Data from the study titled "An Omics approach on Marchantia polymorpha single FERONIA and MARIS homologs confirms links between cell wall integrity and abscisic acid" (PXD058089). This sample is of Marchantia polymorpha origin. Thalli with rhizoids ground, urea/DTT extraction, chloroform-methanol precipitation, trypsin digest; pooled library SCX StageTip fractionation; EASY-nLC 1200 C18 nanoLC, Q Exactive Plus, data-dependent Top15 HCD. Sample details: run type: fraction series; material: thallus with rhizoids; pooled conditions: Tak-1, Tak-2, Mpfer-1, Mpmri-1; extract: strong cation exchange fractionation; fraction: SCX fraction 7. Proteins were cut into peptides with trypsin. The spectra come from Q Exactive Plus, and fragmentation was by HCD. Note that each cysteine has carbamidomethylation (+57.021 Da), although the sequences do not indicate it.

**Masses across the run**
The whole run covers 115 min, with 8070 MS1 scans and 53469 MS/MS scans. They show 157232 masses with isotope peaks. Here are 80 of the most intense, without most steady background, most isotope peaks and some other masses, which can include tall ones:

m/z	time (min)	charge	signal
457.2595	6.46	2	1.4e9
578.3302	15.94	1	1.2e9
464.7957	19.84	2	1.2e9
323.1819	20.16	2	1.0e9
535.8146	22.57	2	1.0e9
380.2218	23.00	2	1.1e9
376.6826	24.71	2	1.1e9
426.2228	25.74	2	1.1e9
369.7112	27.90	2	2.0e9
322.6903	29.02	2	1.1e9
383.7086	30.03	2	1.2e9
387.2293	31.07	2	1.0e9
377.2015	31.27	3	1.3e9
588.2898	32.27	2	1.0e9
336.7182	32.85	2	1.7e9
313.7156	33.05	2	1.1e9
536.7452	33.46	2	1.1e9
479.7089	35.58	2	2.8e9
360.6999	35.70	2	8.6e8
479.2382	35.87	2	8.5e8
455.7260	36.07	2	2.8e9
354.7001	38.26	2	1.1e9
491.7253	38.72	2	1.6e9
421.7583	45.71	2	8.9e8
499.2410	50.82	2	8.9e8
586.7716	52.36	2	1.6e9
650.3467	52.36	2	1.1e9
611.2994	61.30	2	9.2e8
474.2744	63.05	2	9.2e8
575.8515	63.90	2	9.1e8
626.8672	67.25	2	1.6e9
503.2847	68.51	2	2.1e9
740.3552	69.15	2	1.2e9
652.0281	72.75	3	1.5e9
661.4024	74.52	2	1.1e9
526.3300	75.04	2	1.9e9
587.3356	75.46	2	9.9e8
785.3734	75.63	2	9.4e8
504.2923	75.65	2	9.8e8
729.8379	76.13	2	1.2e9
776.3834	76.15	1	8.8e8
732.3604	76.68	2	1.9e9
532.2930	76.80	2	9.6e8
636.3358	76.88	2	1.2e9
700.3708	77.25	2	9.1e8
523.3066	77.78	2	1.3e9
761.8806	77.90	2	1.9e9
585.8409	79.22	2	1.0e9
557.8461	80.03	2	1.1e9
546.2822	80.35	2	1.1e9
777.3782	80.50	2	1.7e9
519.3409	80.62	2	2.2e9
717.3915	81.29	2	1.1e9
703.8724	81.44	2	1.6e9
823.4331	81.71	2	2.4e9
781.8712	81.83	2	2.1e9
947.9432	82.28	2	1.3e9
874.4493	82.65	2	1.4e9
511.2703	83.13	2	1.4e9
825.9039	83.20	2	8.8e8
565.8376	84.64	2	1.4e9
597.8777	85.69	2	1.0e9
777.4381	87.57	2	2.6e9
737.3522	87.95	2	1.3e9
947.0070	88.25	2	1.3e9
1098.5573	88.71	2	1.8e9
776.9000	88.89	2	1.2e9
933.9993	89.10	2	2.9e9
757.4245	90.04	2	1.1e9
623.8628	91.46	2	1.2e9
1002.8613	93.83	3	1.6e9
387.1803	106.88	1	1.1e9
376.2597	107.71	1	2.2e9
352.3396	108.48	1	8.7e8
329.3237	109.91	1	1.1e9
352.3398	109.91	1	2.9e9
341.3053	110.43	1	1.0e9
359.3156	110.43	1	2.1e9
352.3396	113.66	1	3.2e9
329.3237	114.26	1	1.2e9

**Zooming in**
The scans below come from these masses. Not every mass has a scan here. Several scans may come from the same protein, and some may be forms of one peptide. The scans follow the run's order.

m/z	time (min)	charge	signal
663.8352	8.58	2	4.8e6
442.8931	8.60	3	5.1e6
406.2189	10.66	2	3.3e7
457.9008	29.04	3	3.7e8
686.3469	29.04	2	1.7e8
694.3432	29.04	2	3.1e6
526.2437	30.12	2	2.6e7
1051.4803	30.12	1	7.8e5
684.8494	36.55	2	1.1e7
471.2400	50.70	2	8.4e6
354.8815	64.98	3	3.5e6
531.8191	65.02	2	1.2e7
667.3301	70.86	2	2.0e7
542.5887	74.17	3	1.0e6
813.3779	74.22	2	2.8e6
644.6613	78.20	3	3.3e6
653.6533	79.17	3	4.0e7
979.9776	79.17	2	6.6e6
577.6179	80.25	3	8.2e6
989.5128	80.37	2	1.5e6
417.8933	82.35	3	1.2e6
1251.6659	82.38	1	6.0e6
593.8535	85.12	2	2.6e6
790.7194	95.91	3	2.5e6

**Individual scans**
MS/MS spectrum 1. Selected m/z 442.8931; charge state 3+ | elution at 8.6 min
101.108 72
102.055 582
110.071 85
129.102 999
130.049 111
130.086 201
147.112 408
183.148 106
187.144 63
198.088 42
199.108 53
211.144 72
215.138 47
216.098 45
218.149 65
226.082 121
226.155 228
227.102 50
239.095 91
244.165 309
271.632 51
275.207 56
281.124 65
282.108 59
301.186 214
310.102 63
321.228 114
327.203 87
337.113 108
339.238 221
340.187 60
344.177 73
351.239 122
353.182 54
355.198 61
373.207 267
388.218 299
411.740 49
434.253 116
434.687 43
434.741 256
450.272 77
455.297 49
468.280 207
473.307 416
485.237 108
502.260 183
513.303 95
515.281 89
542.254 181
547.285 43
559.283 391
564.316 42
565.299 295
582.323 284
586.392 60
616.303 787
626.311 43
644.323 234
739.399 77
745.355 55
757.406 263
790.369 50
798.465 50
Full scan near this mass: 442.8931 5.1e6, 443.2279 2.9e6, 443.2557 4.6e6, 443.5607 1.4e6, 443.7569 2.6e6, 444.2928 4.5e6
Peak labels: 101.108 a(1), 102.055 imm(E), 129.102 y(1)-18, 130.086 y(1)-17, 147.112 y(1), 183.148 PI-28 internal, 211.144 PI internal, 226.155 b(2), 244.165 y(2), 271.632 y(6)-17^2, 301.186 y(3), 321.228 b(3)-18, 339.238 b(3), 340.187 PIE internal, 388.218 y(4), 450.272 b(4)-18, 468.280 b(4), 485.237 y(5)-17, 502.260 y(5), 542.254 b(11)^2, 559.283 y(6), 564.316 b(5)-18, 565.299 b(5)-17, 582.323 b(5), 616.303 y(7)
Call: KPIENEGGNSGPK, 99%
Source protein: Era-type G domain-containing protein (AXG93_1040s1460, A0A176VGG6)
Another precursor seems to contribute: KLEAAPEK (2+, m/z 443.26): 373.207 y(3), 513.303 b(5), 515.281 y(5), 644.323 y(6), 739.399 b(7), 757.406 y(7)

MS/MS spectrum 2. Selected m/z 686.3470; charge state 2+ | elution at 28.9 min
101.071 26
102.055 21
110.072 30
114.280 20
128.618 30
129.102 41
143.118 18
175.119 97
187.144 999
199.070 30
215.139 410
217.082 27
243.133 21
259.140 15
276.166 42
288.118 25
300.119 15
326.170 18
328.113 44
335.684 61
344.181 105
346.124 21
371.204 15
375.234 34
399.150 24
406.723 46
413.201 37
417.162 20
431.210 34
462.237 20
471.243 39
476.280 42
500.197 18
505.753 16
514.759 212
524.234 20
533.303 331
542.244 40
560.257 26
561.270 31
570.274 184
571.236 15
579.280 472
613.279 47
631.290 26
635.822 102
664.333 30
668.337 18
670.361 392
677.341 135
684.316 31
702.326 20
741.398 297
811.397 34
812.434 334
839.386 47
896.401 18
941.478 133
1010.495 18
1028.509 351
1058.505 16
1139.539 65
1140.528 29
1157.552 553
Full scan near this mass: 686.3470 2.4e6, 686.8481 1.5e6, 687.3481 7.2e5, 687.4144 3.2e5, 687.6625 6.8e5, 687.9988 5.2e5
Peak labels: 102.055 imm(E), 110.072 imm(H), 175.119 y(1), 187.144 a(2), 199.070 ES-18 internal, 215.139 b(2), 217.082 ES internal, 243.133 IE internal, 259.140 y(2)-17, 276.166 y(2), 288.118 SEA internal, 326.170 b(3)-18, 328.113 ESE-18 internal, 335.684 y(6)^2, 344.181 b(3), 346.124 ESE internal, 371.204 y(7)^2, 375.234 y(3), 406.723 y(8)^2, 413.201 b(4)-18, 417.162 ESEA internal, 431.210 b(4), 462.237 y(9)-18^2, 471.243 y(9)^2, 476.280 y(4), 505.753 y(10)-18^2, 514.759 y(10)^2, 533.303 y(5), 542.244 b(5)-18, 560.257 b(5), 570.274 y(11)-18^2, 579.280 y(11)^2, 613.279 b(6)-18, 631.290 b(6), 635.822 y(12)^2, 670.361 y(6), 677.341 p-18^2, 684.316 b(7)-18, 702.326 b(7), 741.398 y(7), 811.397 a(8), 812.434 y(8), 839.386 b(8), 896.401 b(9), 941.478 y(9), 1010.495 y(10)-18, 1028.509 y(10), 1139.539 y(11)-18, 1140.528 y(11)-17, 1157.552 y(11)
Call: TIESEAAHGTVTR, 99%
Source protein: isocitrate dehydrogenase (NADP(+)) (Mp_4g09210, A0AAF6B807)

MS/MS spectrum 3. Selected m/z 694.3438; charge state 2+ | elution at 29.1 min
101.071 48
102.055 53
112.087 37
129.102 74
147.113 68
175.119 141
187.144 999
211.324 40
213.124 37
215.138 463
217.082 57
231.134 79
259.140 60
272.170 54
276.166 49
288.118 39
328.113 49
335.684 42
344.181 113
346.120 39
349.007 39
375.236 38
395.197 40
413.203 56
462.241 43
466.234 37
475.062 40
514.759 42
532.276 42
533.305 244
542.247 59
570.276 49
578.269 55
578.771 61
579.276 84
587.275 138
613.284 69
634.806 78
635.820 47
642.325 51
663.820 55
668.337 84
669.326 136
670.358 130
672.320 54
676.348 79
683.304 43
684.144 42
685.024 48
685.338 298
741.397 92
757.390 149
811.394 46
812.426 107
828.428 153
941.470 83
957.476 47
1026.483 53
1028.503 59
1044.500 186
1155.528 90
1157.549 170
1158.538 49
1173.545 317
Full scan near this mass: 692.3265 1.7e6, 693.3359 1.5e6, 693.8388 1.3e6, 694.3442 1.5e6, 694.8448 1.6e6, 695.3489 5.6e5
Peak labels: -
Call: unidentified

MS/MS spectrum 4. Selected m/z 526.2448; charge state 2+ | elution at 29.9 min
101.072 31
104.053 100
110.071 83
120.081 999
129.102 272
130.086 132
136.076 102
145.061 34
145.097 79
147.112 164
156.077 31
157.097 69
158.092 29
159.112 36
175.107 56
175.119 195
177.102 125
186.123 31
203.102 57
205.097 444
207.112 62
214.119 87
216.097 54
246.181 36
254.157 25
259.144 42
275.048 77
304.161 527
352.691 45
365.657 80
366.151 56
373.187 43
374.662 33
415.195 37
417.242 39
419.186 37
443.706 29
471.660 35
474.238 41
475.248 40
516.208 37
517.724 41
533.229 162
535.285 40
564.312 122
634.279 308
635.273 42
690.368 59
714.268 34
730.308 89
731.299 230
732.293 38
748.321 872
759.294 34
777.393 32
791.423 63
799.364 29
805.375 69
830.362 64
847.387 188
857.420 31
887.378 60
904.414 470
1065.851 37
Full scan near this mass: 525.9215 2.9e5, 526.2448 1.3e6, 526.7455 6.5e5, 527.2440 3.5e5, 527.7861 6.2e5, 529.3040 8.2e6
Peak labels: 120.081 imm(F), 129.102 GV-28 internal, 157.097 GV internal, 158.092 y(1)-17, 175.119 y(1), 177.102 a(2), 186.123 VN-28 internal, 205.097 b(2), 214.119 VN internal, 216.097 NT internal, 304.161 b(3), 365.657 y(6)-18^2, 366.151 y(6)-17^2, 374.662 y(6)^2, 415.195 y(7)-18^2, 419.186 y(3), 443.706 y(8)-18^2, 516.208 y(4)-17, 517.724 p-17^2, 533.229 y(4), 634.279 y(5), 730.308 b(7)-18, 731.299 b(7)-17, 748.321 b(7), 830.362 y(7)-17, 847.387 y(7), 887.378 y(8)-17, 904.414 y(8)
Call: FGVNTNDER, 99%
Source protein: Uncharacterized protein (AXG93_1712s1150, A0A176VYW6)

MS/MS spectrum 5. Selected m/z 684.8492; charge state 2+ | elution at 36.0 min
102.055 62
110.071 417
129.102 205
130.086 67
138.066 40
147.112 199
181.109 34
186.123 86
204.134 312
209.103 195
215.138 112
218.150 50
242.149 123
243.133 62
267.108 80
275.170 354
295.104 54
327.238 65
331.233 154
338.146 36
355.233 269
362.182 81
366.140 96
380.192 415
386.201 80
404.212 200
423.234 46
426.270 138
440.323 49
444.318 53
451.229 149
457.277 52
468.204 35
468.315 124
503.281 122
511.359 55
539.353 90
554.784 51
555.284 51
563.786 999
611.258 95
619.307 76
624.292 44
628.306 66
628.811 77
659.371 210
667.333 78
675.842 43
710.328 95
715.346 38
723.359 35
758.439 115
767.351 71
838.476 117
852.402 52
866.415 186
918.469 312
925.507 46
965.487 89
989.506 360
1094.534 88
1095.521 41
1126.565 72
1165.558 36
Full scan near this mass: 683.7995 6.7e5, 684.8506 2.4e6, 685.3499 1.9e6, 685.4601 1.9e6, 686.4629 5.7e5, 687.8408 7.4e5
Peak labels: 102.055 imm(E), 110.071 imm(H), 129.102 y(1)-18, 130.086 y(1)-17, 147.112 y(1), 181.109 HA-28 internal, 186.123 y(2)-18, 204.134 y(2), 209.103 HA internal, 215.138 a(2), 243.133 b(2), 267.108 EH internal, 275.170 y(3), 338.146 EHA internal, 355.233 VGVV internal, 362.182 b(3)-18, 380.192 b(3), 386.201 y(4)-18, 404.212 y(4), 423.234 a(4), 451.229 b(4), 468.204 HACV internal, 503.281 y(5), 554.784 y(11)-18^2, 555.284 y(11)-18^2 13C, 563.786 y(11)^2, 611.258 b(5), 619.307 y(12)-18^2, 628.306 y(12)^2, 628.811 y(12)^2 13C, 659.371 y(7), 675.842 p-18^2, 710.328 b(6), 758.439 y(8), 767.351 b(7), 866.415 b(8), 918.469 y(9), 965.487 b(9), 989.506 y(10), 1094.534 b(10), 1126.565 y(11), 1165.558 b(11)
Call: LEHACVGVVEAGK, 99%
Source protein: isocitrate dehydrogenase (NADP(+)) (Mp_4g09210, A0AAF6B807)

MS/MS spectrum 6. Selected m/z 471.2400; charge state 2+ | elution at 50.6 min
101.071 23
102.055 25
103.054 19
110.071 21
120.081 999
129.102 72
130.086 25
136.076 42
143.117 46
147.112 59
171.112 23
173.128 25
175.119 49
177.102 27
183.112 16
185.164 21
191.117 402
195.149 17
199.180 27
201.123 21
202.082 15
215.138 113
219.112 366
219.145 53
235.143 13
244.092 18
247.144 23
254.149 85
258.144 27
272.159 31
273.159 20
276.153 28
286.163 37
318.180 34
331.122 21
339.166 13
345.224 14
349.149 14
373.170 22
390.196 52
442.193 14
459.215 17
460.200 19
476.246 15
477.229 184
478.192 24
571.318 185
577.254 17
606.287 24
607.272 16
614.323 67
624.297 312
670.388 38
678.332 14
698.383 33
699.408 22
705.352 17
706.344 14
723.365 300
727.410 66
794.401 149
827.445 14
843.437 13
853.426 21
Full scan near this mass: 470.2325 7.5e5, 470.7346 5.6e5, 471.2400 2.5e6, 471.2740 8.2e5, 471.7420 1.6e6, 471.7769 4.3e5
Peak labels: 102.055 imm(E), 120.081 imm(F), 129.102 y(1)-18, 130.086 y(1)-17, 143.117 AV-28 internal, 147.112 y(1), 171.112 AV internal, 191.117 a(2), 202.082 SN internal, 219.112 b(2), 244.092 NE internal, 247.144 VF internal, 258.144 y(2)-18, 276.153 y(2), 318.180 b(3), 331.122 SNE internal, 349.149 FSN internal, 373.170 y(3)-17, 390.196 y(3), 459.215 y(4)-18, 460.200 y(4)-17, 477.229 y(4), 478.192 FSNE internal, 606.287 y(5)-18, 607.272 y(5)-17, 624.297 y(5), 705.352 y(6)-18, 706.344 y(6)-17, 723.365 y(6), 794.401 y(7)
Call: FAVFSNEK, 99%
Source protein: 4-alpha-glucanotransferase (AXG93_1175s1080, A0A176VMC8)

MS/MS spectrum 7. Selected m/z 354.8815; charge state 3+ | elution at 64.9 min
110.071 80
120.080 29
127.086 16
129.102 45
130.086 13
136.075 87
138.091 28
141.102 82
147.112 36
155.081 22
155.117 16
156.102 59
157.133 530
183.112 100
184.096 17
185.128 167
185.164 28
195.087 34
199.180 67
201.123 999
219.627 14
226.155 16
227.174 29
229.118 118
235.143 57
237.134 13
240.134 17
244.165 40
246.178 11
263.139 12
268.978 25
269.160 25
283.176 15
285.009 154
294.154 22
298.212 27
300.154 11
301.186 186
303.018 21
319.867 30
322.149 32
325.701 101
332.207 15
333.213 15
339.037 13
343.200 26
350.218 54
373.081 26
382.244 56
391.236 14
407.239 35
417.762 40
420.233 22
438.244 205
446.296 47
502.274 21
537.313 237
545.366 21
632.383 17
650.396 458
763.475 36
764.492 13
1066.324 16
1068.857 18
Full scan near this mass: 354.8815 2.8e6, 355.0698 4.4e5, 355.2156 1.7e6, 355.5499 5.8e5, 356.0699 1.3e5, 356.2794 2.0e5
Peak labels: 110.071 imm(H), 127.086 GP-28 internal, 129.102 y(1)-18, 130.086 y(1)-17, 147.112 y(1), 155.081 GP internal, 157.133 LA-28 internal, 185.128 LA internal, 195.087 HG internal, 199.180 IL-28 internal, 201.123 a(2), 219.627 y(4)^2, 226.155 y(2)-18, 227.174 IL internal, 229.118 b(2), 237.134 VH internal, 244.165 y(2), 269.160 y(5)^2, 283.176 y(3)-18, 294.154 VHG internal, 298.212 LAI internal, 300.154 b(3), 301.186 y(3), 325.701 y(6)^2, 350.218 LVH internal, 382.244 y(7)^2, 407.239 LVHG internal, 417.762 y(8)^2, 420.233 y(4)-18, 438.244 y(4), 537.313 y(5), 650.396 y(6), 763.475 y(7)
Call: DLAILVHGPK, 99%
Source protein: isocitrate dehydrogenase (NADP(+)) (Mp_4g09210, A0AAF6B807)

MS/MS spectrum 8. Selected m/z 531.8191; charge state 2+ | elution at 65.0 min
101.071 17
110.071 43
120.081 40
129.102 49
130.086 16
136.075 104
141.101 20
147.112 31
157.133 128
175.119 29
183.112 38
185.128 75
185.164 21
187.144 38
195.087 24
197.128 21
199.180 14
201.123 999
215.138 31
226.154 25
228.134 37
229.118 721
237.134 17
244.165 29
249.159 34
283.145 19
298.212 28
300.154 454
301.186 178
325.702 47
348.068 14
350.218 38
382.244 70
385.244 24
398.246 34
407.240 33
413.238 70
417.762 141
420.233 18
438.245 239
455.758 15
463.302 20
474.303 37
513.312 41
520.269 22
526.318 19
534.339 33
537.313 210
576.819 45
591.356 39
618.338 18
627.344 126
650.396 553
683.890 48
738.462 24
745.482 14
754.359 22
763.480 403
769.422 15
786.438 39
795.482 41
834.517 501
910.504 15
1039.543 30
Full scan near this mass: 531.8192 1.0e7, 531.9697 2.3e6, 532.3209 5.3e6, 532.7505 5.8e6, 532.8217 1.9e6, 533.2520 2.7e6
The same neutral mass as scan 7, at another charge and at about the same time. The peaks in common include scan 7's y(3), y(4), y(5), y(6), y(6)^2, y(7), y(7)^2 and y(8)^2.
Peak labels: 110.071 imm(H), 129.102 y(1)-18, 130.086 y(1)-17, 147.112 y(1), 157.133 LA-28 internal, 185.128 LA internal, 195.087 HG internal, 201.123 a(2), 226.154 y(2)-18, 229.118 b(2), 237.134 VH internal, 244.165 y(2), 298.212 LAI internal, 300.154 b(3), 301.186 y(3), 325.702 y(6)^2, 350.218 LVH internal, 382.244 y(7)^2, 385.244 a(4), 407.240 LVHG internal, 413.238 b(4), 417.762 y(8)^2, 420.233 y(4)-18, 438.245 y(4), 463.302 ILVH internal, 474.303 y(9)^2, 526.318 b(5), 537.313 y(5), 650.396 y(6), 763.480 y(7), 834.517 y(8)
Call: DLAILVHGPK, 99%
Source protein: isocitrate dehydrogenase (NADP(+)) (Mp_4g09210, A0AAF6B807)

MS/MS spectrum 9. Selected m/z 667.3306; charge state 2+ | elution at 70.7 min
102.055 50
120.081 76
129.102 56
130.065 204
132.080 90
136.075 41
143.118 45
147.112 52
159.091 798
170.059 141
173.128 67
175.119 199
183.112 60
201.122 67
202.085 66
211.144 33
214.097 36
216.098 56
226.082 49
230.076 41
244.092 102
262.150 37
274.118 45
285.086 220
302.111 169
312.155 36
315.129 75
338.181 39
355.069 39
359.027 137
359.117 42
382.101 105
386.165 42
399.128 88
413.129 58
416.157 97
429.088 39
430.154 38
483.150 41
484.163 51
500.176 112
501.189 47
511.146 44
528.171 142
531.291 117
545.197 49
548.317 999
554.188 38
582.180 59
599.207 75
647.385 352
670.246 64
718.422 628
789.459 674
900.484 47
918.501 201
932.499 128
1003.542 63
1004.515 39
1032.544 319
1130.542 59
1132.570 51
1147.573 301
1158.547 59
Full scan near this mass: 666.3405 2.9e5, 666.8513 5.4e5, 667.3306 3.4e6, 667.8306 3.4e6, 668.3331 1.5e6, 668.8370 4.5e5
Peak labels: 102.055 imm(E), 136.075 imm(Y), 159.091 imm(W), 175.119 y(1), 211.144 PL internal, 216.098 NE-28 internal, 226.082 NE-18 internal, 230.076 DN internal, 244.092 NE internal, 274.118 a(2), 302.111 b(2), 315.129 NEA internal, 338.181 y(2), 359.117 DNE internal, 386.165 NEAA internal, 399.128 b(3)-17, 416.157 b(3), 430.154 DNEA internal, 528.171 b(4)-17, 531.291 y(4)-17, 545.197 b(4), 548.317 y(4), 599.207 b(5)-17, 647.385 y(5), 670.246 b(6)-17, 718.422 y(6), 789.459 y(7), 900.484 y(8)-18, 918.501 y(8), 1032.544 y(9), 1130.542 y(10)-17, 1147.573 y(10)
Call: WDNEAAVPLYR, 99%
Source protein: 4-alpha-glucanotransferase (AXG93_1175s1080, A0A176VMC8)

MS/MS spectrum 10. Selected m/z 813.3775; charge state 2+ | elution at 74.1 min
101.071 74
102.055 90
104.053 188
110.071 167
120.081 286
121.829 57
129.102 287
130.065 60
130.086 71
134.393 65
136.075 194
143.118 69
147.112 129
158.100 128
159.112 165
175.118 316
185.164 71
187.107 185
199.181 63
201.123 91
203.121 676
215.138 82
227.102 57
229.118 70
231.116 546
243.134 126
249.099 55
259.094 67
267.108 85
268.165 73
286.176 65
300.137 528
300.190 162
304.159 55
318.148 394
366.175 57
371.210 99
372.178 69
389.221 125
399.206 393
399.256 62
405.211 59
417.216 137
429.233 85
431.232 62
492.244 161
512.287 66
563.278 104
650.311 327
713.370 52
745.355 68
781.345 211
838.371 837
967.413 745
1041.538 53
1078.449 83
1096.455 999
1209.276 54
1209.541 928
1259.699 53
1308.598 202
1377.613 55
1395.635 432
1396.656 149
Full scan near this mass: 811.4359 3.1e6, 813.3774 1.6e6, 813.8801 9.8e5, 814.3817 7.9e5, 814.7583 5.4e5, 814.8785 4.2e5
Peak labels: 102.055 imm(E), 104.053 imm(M), 159.112 VS-28 internal, 175.118 y(1), 187.107 VS internal, 203.121 a(2), 215.138 LE-28 internal, 231.116 b(2), 243.134 LE internal, 259.094 EE internal, 268.165 VSV-18 internal, 286.176 VSV internal, 300.137 b(3)-18, 300.190 SVL internal, 304.159 y(2), 318.148 b(3), 372.178 LEE internal, 389.221 a(4), 399.206 b(4)-18, 405.211 y(3), 417.216 b(4), 429.233 SVLE internal, 492.244 y(4), 512.287 b(5)-18, 563.278 y(5), 650.311 y(6), 781.345 y(7), 838.371 y(8), 967.413 y(9), 1078.449 y(10)-18, 1096.455 y(10), 1209.541 y(11), 1308.598 y(12), 1377.613 y(13)-18, 1395.635 y(13)
Call: MVSVLEEGMSASTER, 99%
Source protein: Era-type G domain-containing protein (AXG93_1040s1460, A0A176VGG6)

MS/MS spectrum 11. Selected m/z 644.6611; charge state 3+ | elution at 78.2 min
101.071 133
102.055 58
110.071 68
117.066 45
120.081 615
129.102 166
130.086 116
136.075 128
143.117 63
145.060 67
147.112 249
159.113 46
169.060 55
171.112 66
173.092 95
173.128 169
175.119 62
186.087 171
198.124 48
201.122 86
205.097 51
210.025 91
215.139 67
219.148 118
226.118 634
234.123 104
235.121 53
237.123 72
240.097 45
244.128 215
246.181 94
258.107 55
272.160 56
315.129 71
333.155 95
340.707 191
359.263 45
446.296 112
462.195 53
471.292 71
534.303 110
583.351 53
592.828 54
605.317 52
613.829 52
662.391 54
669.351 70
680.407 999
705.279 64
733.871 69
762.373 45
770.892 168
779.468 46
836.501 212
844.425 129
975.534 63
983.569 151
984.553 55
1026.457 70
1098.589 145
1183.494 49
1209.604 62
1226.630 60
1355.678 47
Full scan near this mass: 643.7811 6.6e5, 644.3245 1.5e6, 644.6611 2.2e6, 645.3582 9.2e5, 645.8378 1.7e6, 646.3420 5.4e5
Peak labels: 101.071 imm(Q), 102.055 imm(E), 110.071 imm(H), 117.066 a(2), 120.081 imm(F), 129.102 y(1)-18, 130.086 y(1)-17, 145.060 b(2), 147.112 y(1), 173.128 SL-28 internal, 186.087 GQ internal, 201.122 SL internal, 205.097 FG internal, 215.139 y(4)-17^2, 226.118 b(3)-18, 240.097 QE-18 internal, 244.128 b(3), 246.181 y(2), 258.107 QE internal, 315.129 GQE internal, 333.155 FGQ internal, 340.707 y(6)^2, 359.263 y(3), 446.296 y(4), 462.195 FGQE internal, 534.303 PHSLV internal, 583.351 y(5), 605.317 y(11)-17^2, 613.829 y(11)^2, 662.391 y(6)-18, 669.351 y(12)-18^2, 680.407 y(6), 733.871 y(13)-17^2, 762.373 y(14)-17^2, 770.892 y(14)^2, 779.468 y(7), 836.501 y(8), 844.425 y(15)^2, 983.569 y(9), 1098.589 y(10), 1355.678 y(12)
Call: GSVFGQEQDFGVPHSLVK as its M+1 isotope, 99%
Source protein: Uncharacterized protein (AXG93_1712s1150, A0A176VYW6)

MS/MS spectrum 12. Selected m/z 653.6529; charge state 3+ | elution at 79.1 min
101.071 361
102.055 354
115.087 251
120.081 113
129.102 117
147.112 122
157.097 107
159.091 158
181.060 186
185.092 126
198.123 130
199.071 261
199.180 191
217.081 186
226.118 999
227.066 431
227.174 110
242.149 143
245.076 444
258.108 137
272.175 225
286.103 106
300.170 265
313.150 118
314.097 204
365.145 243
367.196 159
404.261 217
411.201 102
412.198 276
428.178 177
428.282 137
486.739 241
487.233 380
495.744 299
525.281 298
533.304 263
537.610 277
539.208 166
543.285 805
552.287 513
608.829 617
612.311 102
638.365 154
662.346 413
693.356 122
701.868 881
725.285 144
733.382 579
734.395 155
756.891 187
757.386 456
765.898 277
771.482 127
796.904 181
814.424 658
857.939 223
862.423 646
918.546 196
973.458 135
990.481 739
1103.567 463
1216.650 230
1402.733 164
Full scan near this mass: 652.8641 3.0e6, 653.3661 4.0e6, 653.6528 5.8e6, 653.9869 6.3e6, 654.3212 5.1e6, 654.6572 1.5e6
Peak labels: 101.071 imm(Q), 102.055 a(1), 129.102 y(1)-18, 147.112 y(1), 157.097 SP-28 internal, 159.091 imm(W), 185.092 SP internal, 198.123 PQ-28 internal, 199.180 LI-28 internal, 217.081 a(2), 226.118 PQ internal, 227.066 b(2)-18, 227.174 LI internal, 242.149 IQ internal, 245.076 b(2), 258.108 QE internal, 272.175 WL-28 internal, 300.170 WL internal, 313.150 SPQ internal, 314.097 b(3)-18, 367.196 y(6)^2, 404.261 y(3), 412.198 PQW internal, 428.178 DSPQ internal, 486.739 y(8)-18^2, 487.233 y(8)-17^2, 495.744 y(8)^2, 525.281 PQWL internal, 533.304 y(4), 539.208 b(5)-18, 543.285 y(9)-18^2, 552.287 y(9)^2, 608.829 y(10)^2, 638.365 PQWLI internal, 662.346 y(5), 693.356 y(11)-17^2, 701.868 y(11)^2, 725.285 b(6)-18, 733.382 y(6), 756.891 y(12)-18^2, 757.386 y(12)-17^2, 765.898 y(12)^2, 814.424 y(13)^2, 857.939 y(14)^2, 862.423 y(7), 973.458 y(8)-17, 990.481 y(8), 1103.567 y(9), 1216.650 y(10), 1402.733 y(11)
Call: EDSPQWLIQEAEETRK, 99%
Source protein: 4-alpha-glucanotransferase (AXG93_1175s1080, A0A176VMC8)

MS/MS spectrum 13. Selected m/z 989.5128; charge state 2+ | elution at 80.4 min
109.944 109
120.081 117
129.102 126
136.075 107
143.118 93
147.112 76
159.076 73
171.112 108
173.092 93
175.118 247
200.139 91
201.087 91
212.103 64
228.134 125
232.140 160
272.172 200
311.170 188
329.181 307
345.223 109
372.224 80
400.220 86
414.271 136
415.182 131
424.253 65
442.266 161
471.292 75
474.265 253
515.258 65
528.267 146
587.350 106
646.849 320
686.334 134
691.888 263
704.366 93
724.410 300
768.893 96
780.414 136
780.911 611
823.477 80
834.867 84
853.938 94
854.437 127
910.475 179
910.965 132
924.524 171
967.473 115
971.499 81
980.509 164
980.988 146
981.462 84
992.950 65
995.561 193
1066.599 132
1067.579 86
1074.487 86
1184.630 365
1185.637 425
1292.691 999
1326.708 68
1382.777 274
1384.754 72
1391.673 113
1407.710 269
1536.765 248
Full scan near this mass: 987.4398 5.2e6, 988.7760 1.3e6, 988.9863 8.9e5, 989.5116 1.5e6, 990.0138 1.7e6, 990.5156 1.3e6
Peak labels: 143.118 LG-28 internal, 159.076 b(2), 171.112 LG internal, 173.092 AT internal, 175.118 y(1), 201.087 EA internal, 232.140 y(2), 311.170 b(4)-18, 329.181 b(4), 345.223 y(3), 414.271 a(5), 415.182 GLED internal, 424.253 b(5)-18, 442.266 b(5), 474.265 y(4), 587.350 y(5), 646.849 y(12)^2, 686.334 b(7), 704.366 y(13)^2, 724.410 y(6), 768.893 y(14)^2, 823.477 y(7), 853.938 y(16)^2, 854.437 y(16)^2 13C, 910.475 y(17)^2, 924.524 y(8), 980.509 p-18^2, 995.561 y(9), 1066.599 y(10), 1292.691 y(12), 1391.673 b(14), 1407.710 y(13), 1536.765 y(14)
Call: SALGLEDPEAATVHIEIGR, 99%
Source protein: Uncharacterized protein (AXG93_1712s1150, A0A176VYW6)

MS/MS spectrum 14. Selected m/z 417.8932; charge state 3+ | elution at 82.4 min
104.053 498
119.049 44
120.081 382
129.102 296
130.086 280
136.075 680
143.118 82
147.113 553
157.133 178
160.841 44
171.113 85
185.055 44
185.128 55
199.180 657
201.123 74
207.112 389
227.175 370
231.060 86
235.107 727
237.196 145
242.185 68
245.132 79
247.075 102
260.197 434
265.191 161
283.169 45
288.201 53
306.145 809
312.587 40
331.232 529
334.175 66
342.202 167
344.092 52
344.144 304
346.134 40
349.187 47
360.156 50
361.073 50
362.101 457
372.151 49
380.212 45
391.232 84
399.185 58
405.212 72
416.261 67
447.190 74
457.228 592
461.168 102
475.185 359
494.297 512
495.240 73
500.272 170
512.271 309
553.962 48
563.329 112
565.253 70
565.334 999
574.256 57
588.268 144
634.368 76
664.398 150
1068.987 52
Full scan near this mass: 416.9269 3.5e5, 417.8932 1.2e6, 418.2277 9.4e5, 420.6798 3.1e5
Peak labels: 104.053 imm(M), 129.102 y(1)-18, 130.086 y(1)-17, 136.075 imm(Y), 143.118 VA-28 internal, 147.113 y(1), 157.133 AI-28 internal, 171.113 VA internal, 185.128 AI internal, 199.180 a(2), 207.112 AY-28 internal, 227.175 b(2), 231.060 DD internal, 235.107 AY internal, 242.185 y(2)-18, 247.075 DM internal, 260.197 y(2), 283.169 y(5)^2, 306.145 AYA internal, 331.232 y(3), 334.175 VAY internal, 342.202 b(3), 344.144 IDD internal, 362.101 DDM internal, 405.212 VAYA internal, 457.228 b(4), 461.168 DDMV internal, 475.185 IDDM internal, 494.297 y(4), 565.334 y(5), 588.268 b(5), 664.398 y(6)
Call: LIDDMVAYAIK, 99%
Source protein: isocitrate dehydrogenase (NADP(+)) (Mp_4g09210, A0AAF6B807)

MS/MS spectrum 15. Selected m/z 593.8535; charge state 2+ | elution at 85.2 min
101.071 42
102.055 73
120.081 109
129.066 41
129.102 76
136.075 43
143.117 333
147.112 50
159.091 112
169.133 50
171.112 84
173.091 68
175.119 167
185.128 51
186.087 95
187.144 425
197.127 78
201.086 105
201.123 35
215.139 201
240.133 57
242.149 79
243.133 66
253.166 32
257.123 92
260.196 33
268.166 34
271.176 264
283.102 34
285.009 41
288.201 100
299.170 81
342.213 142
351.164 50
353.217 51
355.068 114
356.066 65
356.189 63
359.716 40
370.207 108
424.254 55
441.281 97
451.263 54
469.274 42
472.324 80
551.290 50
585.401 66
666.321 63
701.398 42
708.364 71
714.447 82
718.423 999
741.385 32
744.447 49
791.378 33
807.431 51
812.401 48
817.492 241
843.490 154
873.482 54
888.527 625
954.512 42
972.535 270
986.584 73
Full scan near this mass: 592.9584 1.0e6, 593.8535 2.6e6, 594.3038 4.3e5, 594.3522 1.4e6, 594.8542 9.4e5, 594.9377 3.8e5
Peak labels: 101.071 a(2), 120.081 imm(F), 129.066 b(2), 143.117 GI-28 internal, 169.133 VP-28 internal, 171.112 GI internal, 175.119 y(1), 185.128 IA internal, 186.087 b(3), 197.127 VP internal, 201.123 SL internal, 242.149 AGI internal, 268.166 AVP internal, 271.176 y(2)-17, 288.201 y(2), 299.170 b(4), 342.213 a(5), 359.716 y(6)^2, 370.207 b(5), 441.281 a(6), 451.263 b(6)-18, 469.274 b(6), 701.398 y(6)-17, 718.423 y(6), 817.492 y(7), 888.527 y(8)
Call: GAGIAVPVFSLR, 99%
Source protein: 4-alpha-glucanotransferase (AXG93_1175s1080, A0A176VMC8)

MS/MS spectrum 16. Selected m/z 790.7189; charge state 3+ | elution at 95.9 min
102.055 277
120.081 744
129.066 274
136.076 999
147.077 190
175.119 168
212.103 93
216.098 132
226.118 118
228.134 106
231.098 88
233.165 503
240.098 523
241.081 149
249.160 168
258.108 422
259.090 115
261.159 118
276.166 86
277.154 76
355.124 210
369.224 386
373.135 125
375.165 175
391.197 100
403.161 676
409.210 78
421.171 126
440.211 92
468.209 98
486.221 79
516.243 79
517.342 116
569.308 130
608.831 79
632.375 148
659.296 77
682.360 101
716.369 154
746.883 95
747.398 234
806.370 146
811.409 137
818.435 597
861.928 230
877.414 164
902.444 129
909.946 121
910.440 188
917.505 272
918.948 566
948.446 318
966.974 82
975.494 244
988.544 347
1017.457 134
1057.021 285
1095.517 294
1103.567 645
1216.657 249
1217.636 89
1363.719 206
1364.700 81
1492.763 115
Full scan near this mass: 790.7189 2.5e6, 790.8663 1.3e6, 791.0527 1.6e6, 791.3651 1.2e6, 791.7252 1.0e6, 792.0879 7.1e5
Peak labels: 102.055 a(1), 120.081 imm(F), 136.076 imm(Y), 175.119 y(1), 216.098 NT internal, 228.134 LN internal, 231.098 TE internal, 233.165 FI-28 internal, 240.098 b(2)-18, 241.081 b(2)-17, 249.160 YL-28 internal, 258.108 b(2), 259.090 EE internal, 261.159 FI internal, 276.166 y(2), 277.154 YL internal, 391.197 YLN internal, 403.161 b(3)-18, 421.171 b(3), 516.243 b(4)-18, 517.342 y(4), 608.831 y(11)^2, 632.375 y(5), 682.360 y(12)^2, 746.883 y(13)^2, 747.398 y(6), 811.409 y(14)^2, 818.435 y(7), 861.928 y(15)^2, 909.946 y(16)-18^2, 910.440 y(16)-17^2, 917.505 y(8), 918.948 y(16)^2, 966.974 y(17)-17^2, 975.494 y(17)^2, 988.544 y(9), 1057.021 y(18)^2, 1103.567 y(10), 1216.657 y(11), 1363.719 y(12), 1492.763 y(13)
Call: EQYLNTEEFIDAVADDLKTR, 99%
Source protein: isocitrate dehydrogenase (NADP(+)) (Mp_4g09210, A0AAF6B807)

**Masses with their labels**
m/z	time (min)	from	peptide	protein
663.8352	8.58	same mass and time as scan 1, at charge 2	KPIENEGGNSGPK	Era-type G domain-containing protein (A0A176VGG6)
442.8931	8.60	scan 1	KPIENEGGNSGPK	Era-type G domain-containing protein (A0A176VGG6)
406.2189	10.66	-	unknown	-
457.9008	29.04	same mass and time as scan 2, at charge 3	TIESEAAHGTVTR	isocitrate dehydrogenase (NADP(+)) (A0AAF6B807)
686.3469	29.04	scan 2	TIESEAAHGTVTR	isocitrate dehydrogenase (NADP(+)) (A0AAF6B807)
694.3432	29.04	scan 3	unknown	-
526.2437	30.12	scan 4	FGVNTNDER	Uncharacterized protein (A0A176VYW6)
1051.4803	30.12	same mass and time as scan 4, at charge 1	FGVNTNDER	Uncharacterized protein (A0A176VYW6)
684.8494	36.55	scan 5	LEHACVGVVEAGK	isocitrate dehydrogenase (NADP(+)) (A0AAF6B807)
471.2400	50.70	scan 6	FAVFSNEK	4-alpha-glucanotransferase (A0A176VMC8)
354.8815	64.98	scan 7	DLAILVHGPK	isocitrate dehydrogenase (NADP(+)) (A0AAF6B807)
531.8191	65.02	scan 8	DLAILVHGPK	isocitrate dehydrogenase (NADP(+)) (A0AAF6B807)
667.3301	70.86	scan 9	WDNEAAVPLYR	4-alpha-glucanotransferase (A0A176VMC8)
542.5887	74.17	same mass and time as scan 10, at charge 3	MVSVLEEGMSASTER	Era-type G domain-containing protein (A0A176VGG6)
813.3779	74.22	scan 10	MVSVLEEGMSASTER	Era-type G domain-containing protein (A0A176VGG6)
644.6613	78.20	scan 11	GSVFGQEQDFGVPHSLVK as its M+1 isotope	Uncharacterized protein (A0A176VYW6)
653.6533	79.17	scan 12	EDSPQWLIQEAEETRK	4-alpha-glucanotransferase (A0A176VMC8)
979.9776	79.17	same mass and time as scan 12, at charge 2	EDSPQWLIQEAEETRK	4-alpha-glucanotransferase (A0A176VMC8)
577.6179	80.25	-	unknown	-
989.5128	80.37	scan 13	SALGLEDPEAATVHIEIGR	Uncharacterized protein (A0A176VYW6)
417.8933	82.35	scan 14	LIDDMVAYAIK	isocitrate dehydrogenase (NADP(+)) (A0AAF6B807)
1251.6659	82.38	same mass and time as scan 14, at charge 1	LIDDMVAYAIK	isocitrate dehydrogenase (NADP(+)) (A0AAF6B807)
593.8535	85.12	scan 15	GAGIAVPVFSLR	4-alpha-glucanotransferase (A0A176VMC8)
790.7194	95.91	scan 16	EQYLNTEEFIDAVADDLKTR	isocitrate dehydrogenase (NADP(+)) (A0AAF6B807)

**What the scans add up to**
- Scans 1 and 10: 2 peptides of Era-type G domain-containing protein (AXG93_1040s1460, A0A176VGG6). These scans cover residues 118-130 and 259-273 of its 460 residues.
- Scans 2, 5, 7, 8, 14 and 16: 5 peptides of isocitrate dehydrogenase (NADP(+)) (Mp_4g09210, A0AAF6B807). These scans cover residues 359-369, 411-423, 468-480, 484-493 and 497-516 of its 519 residues.
- Scans 4, 11 and 13: 3 peptides of Uncharacterized protein (AXG93_1712s1150, A0A176VYW6). These scans cover residues 77-94, 185-193 and 230-248 of its 1023 residues.
- Scans 6, 9, 12 and 15: 4 peptides of 4-alpha-glucanotransferase (AXG93_1175s1080, A0A176VMC8). These scans cover residues 198-208, 277-288, 443-450 and 669-684 of its 1003 residues.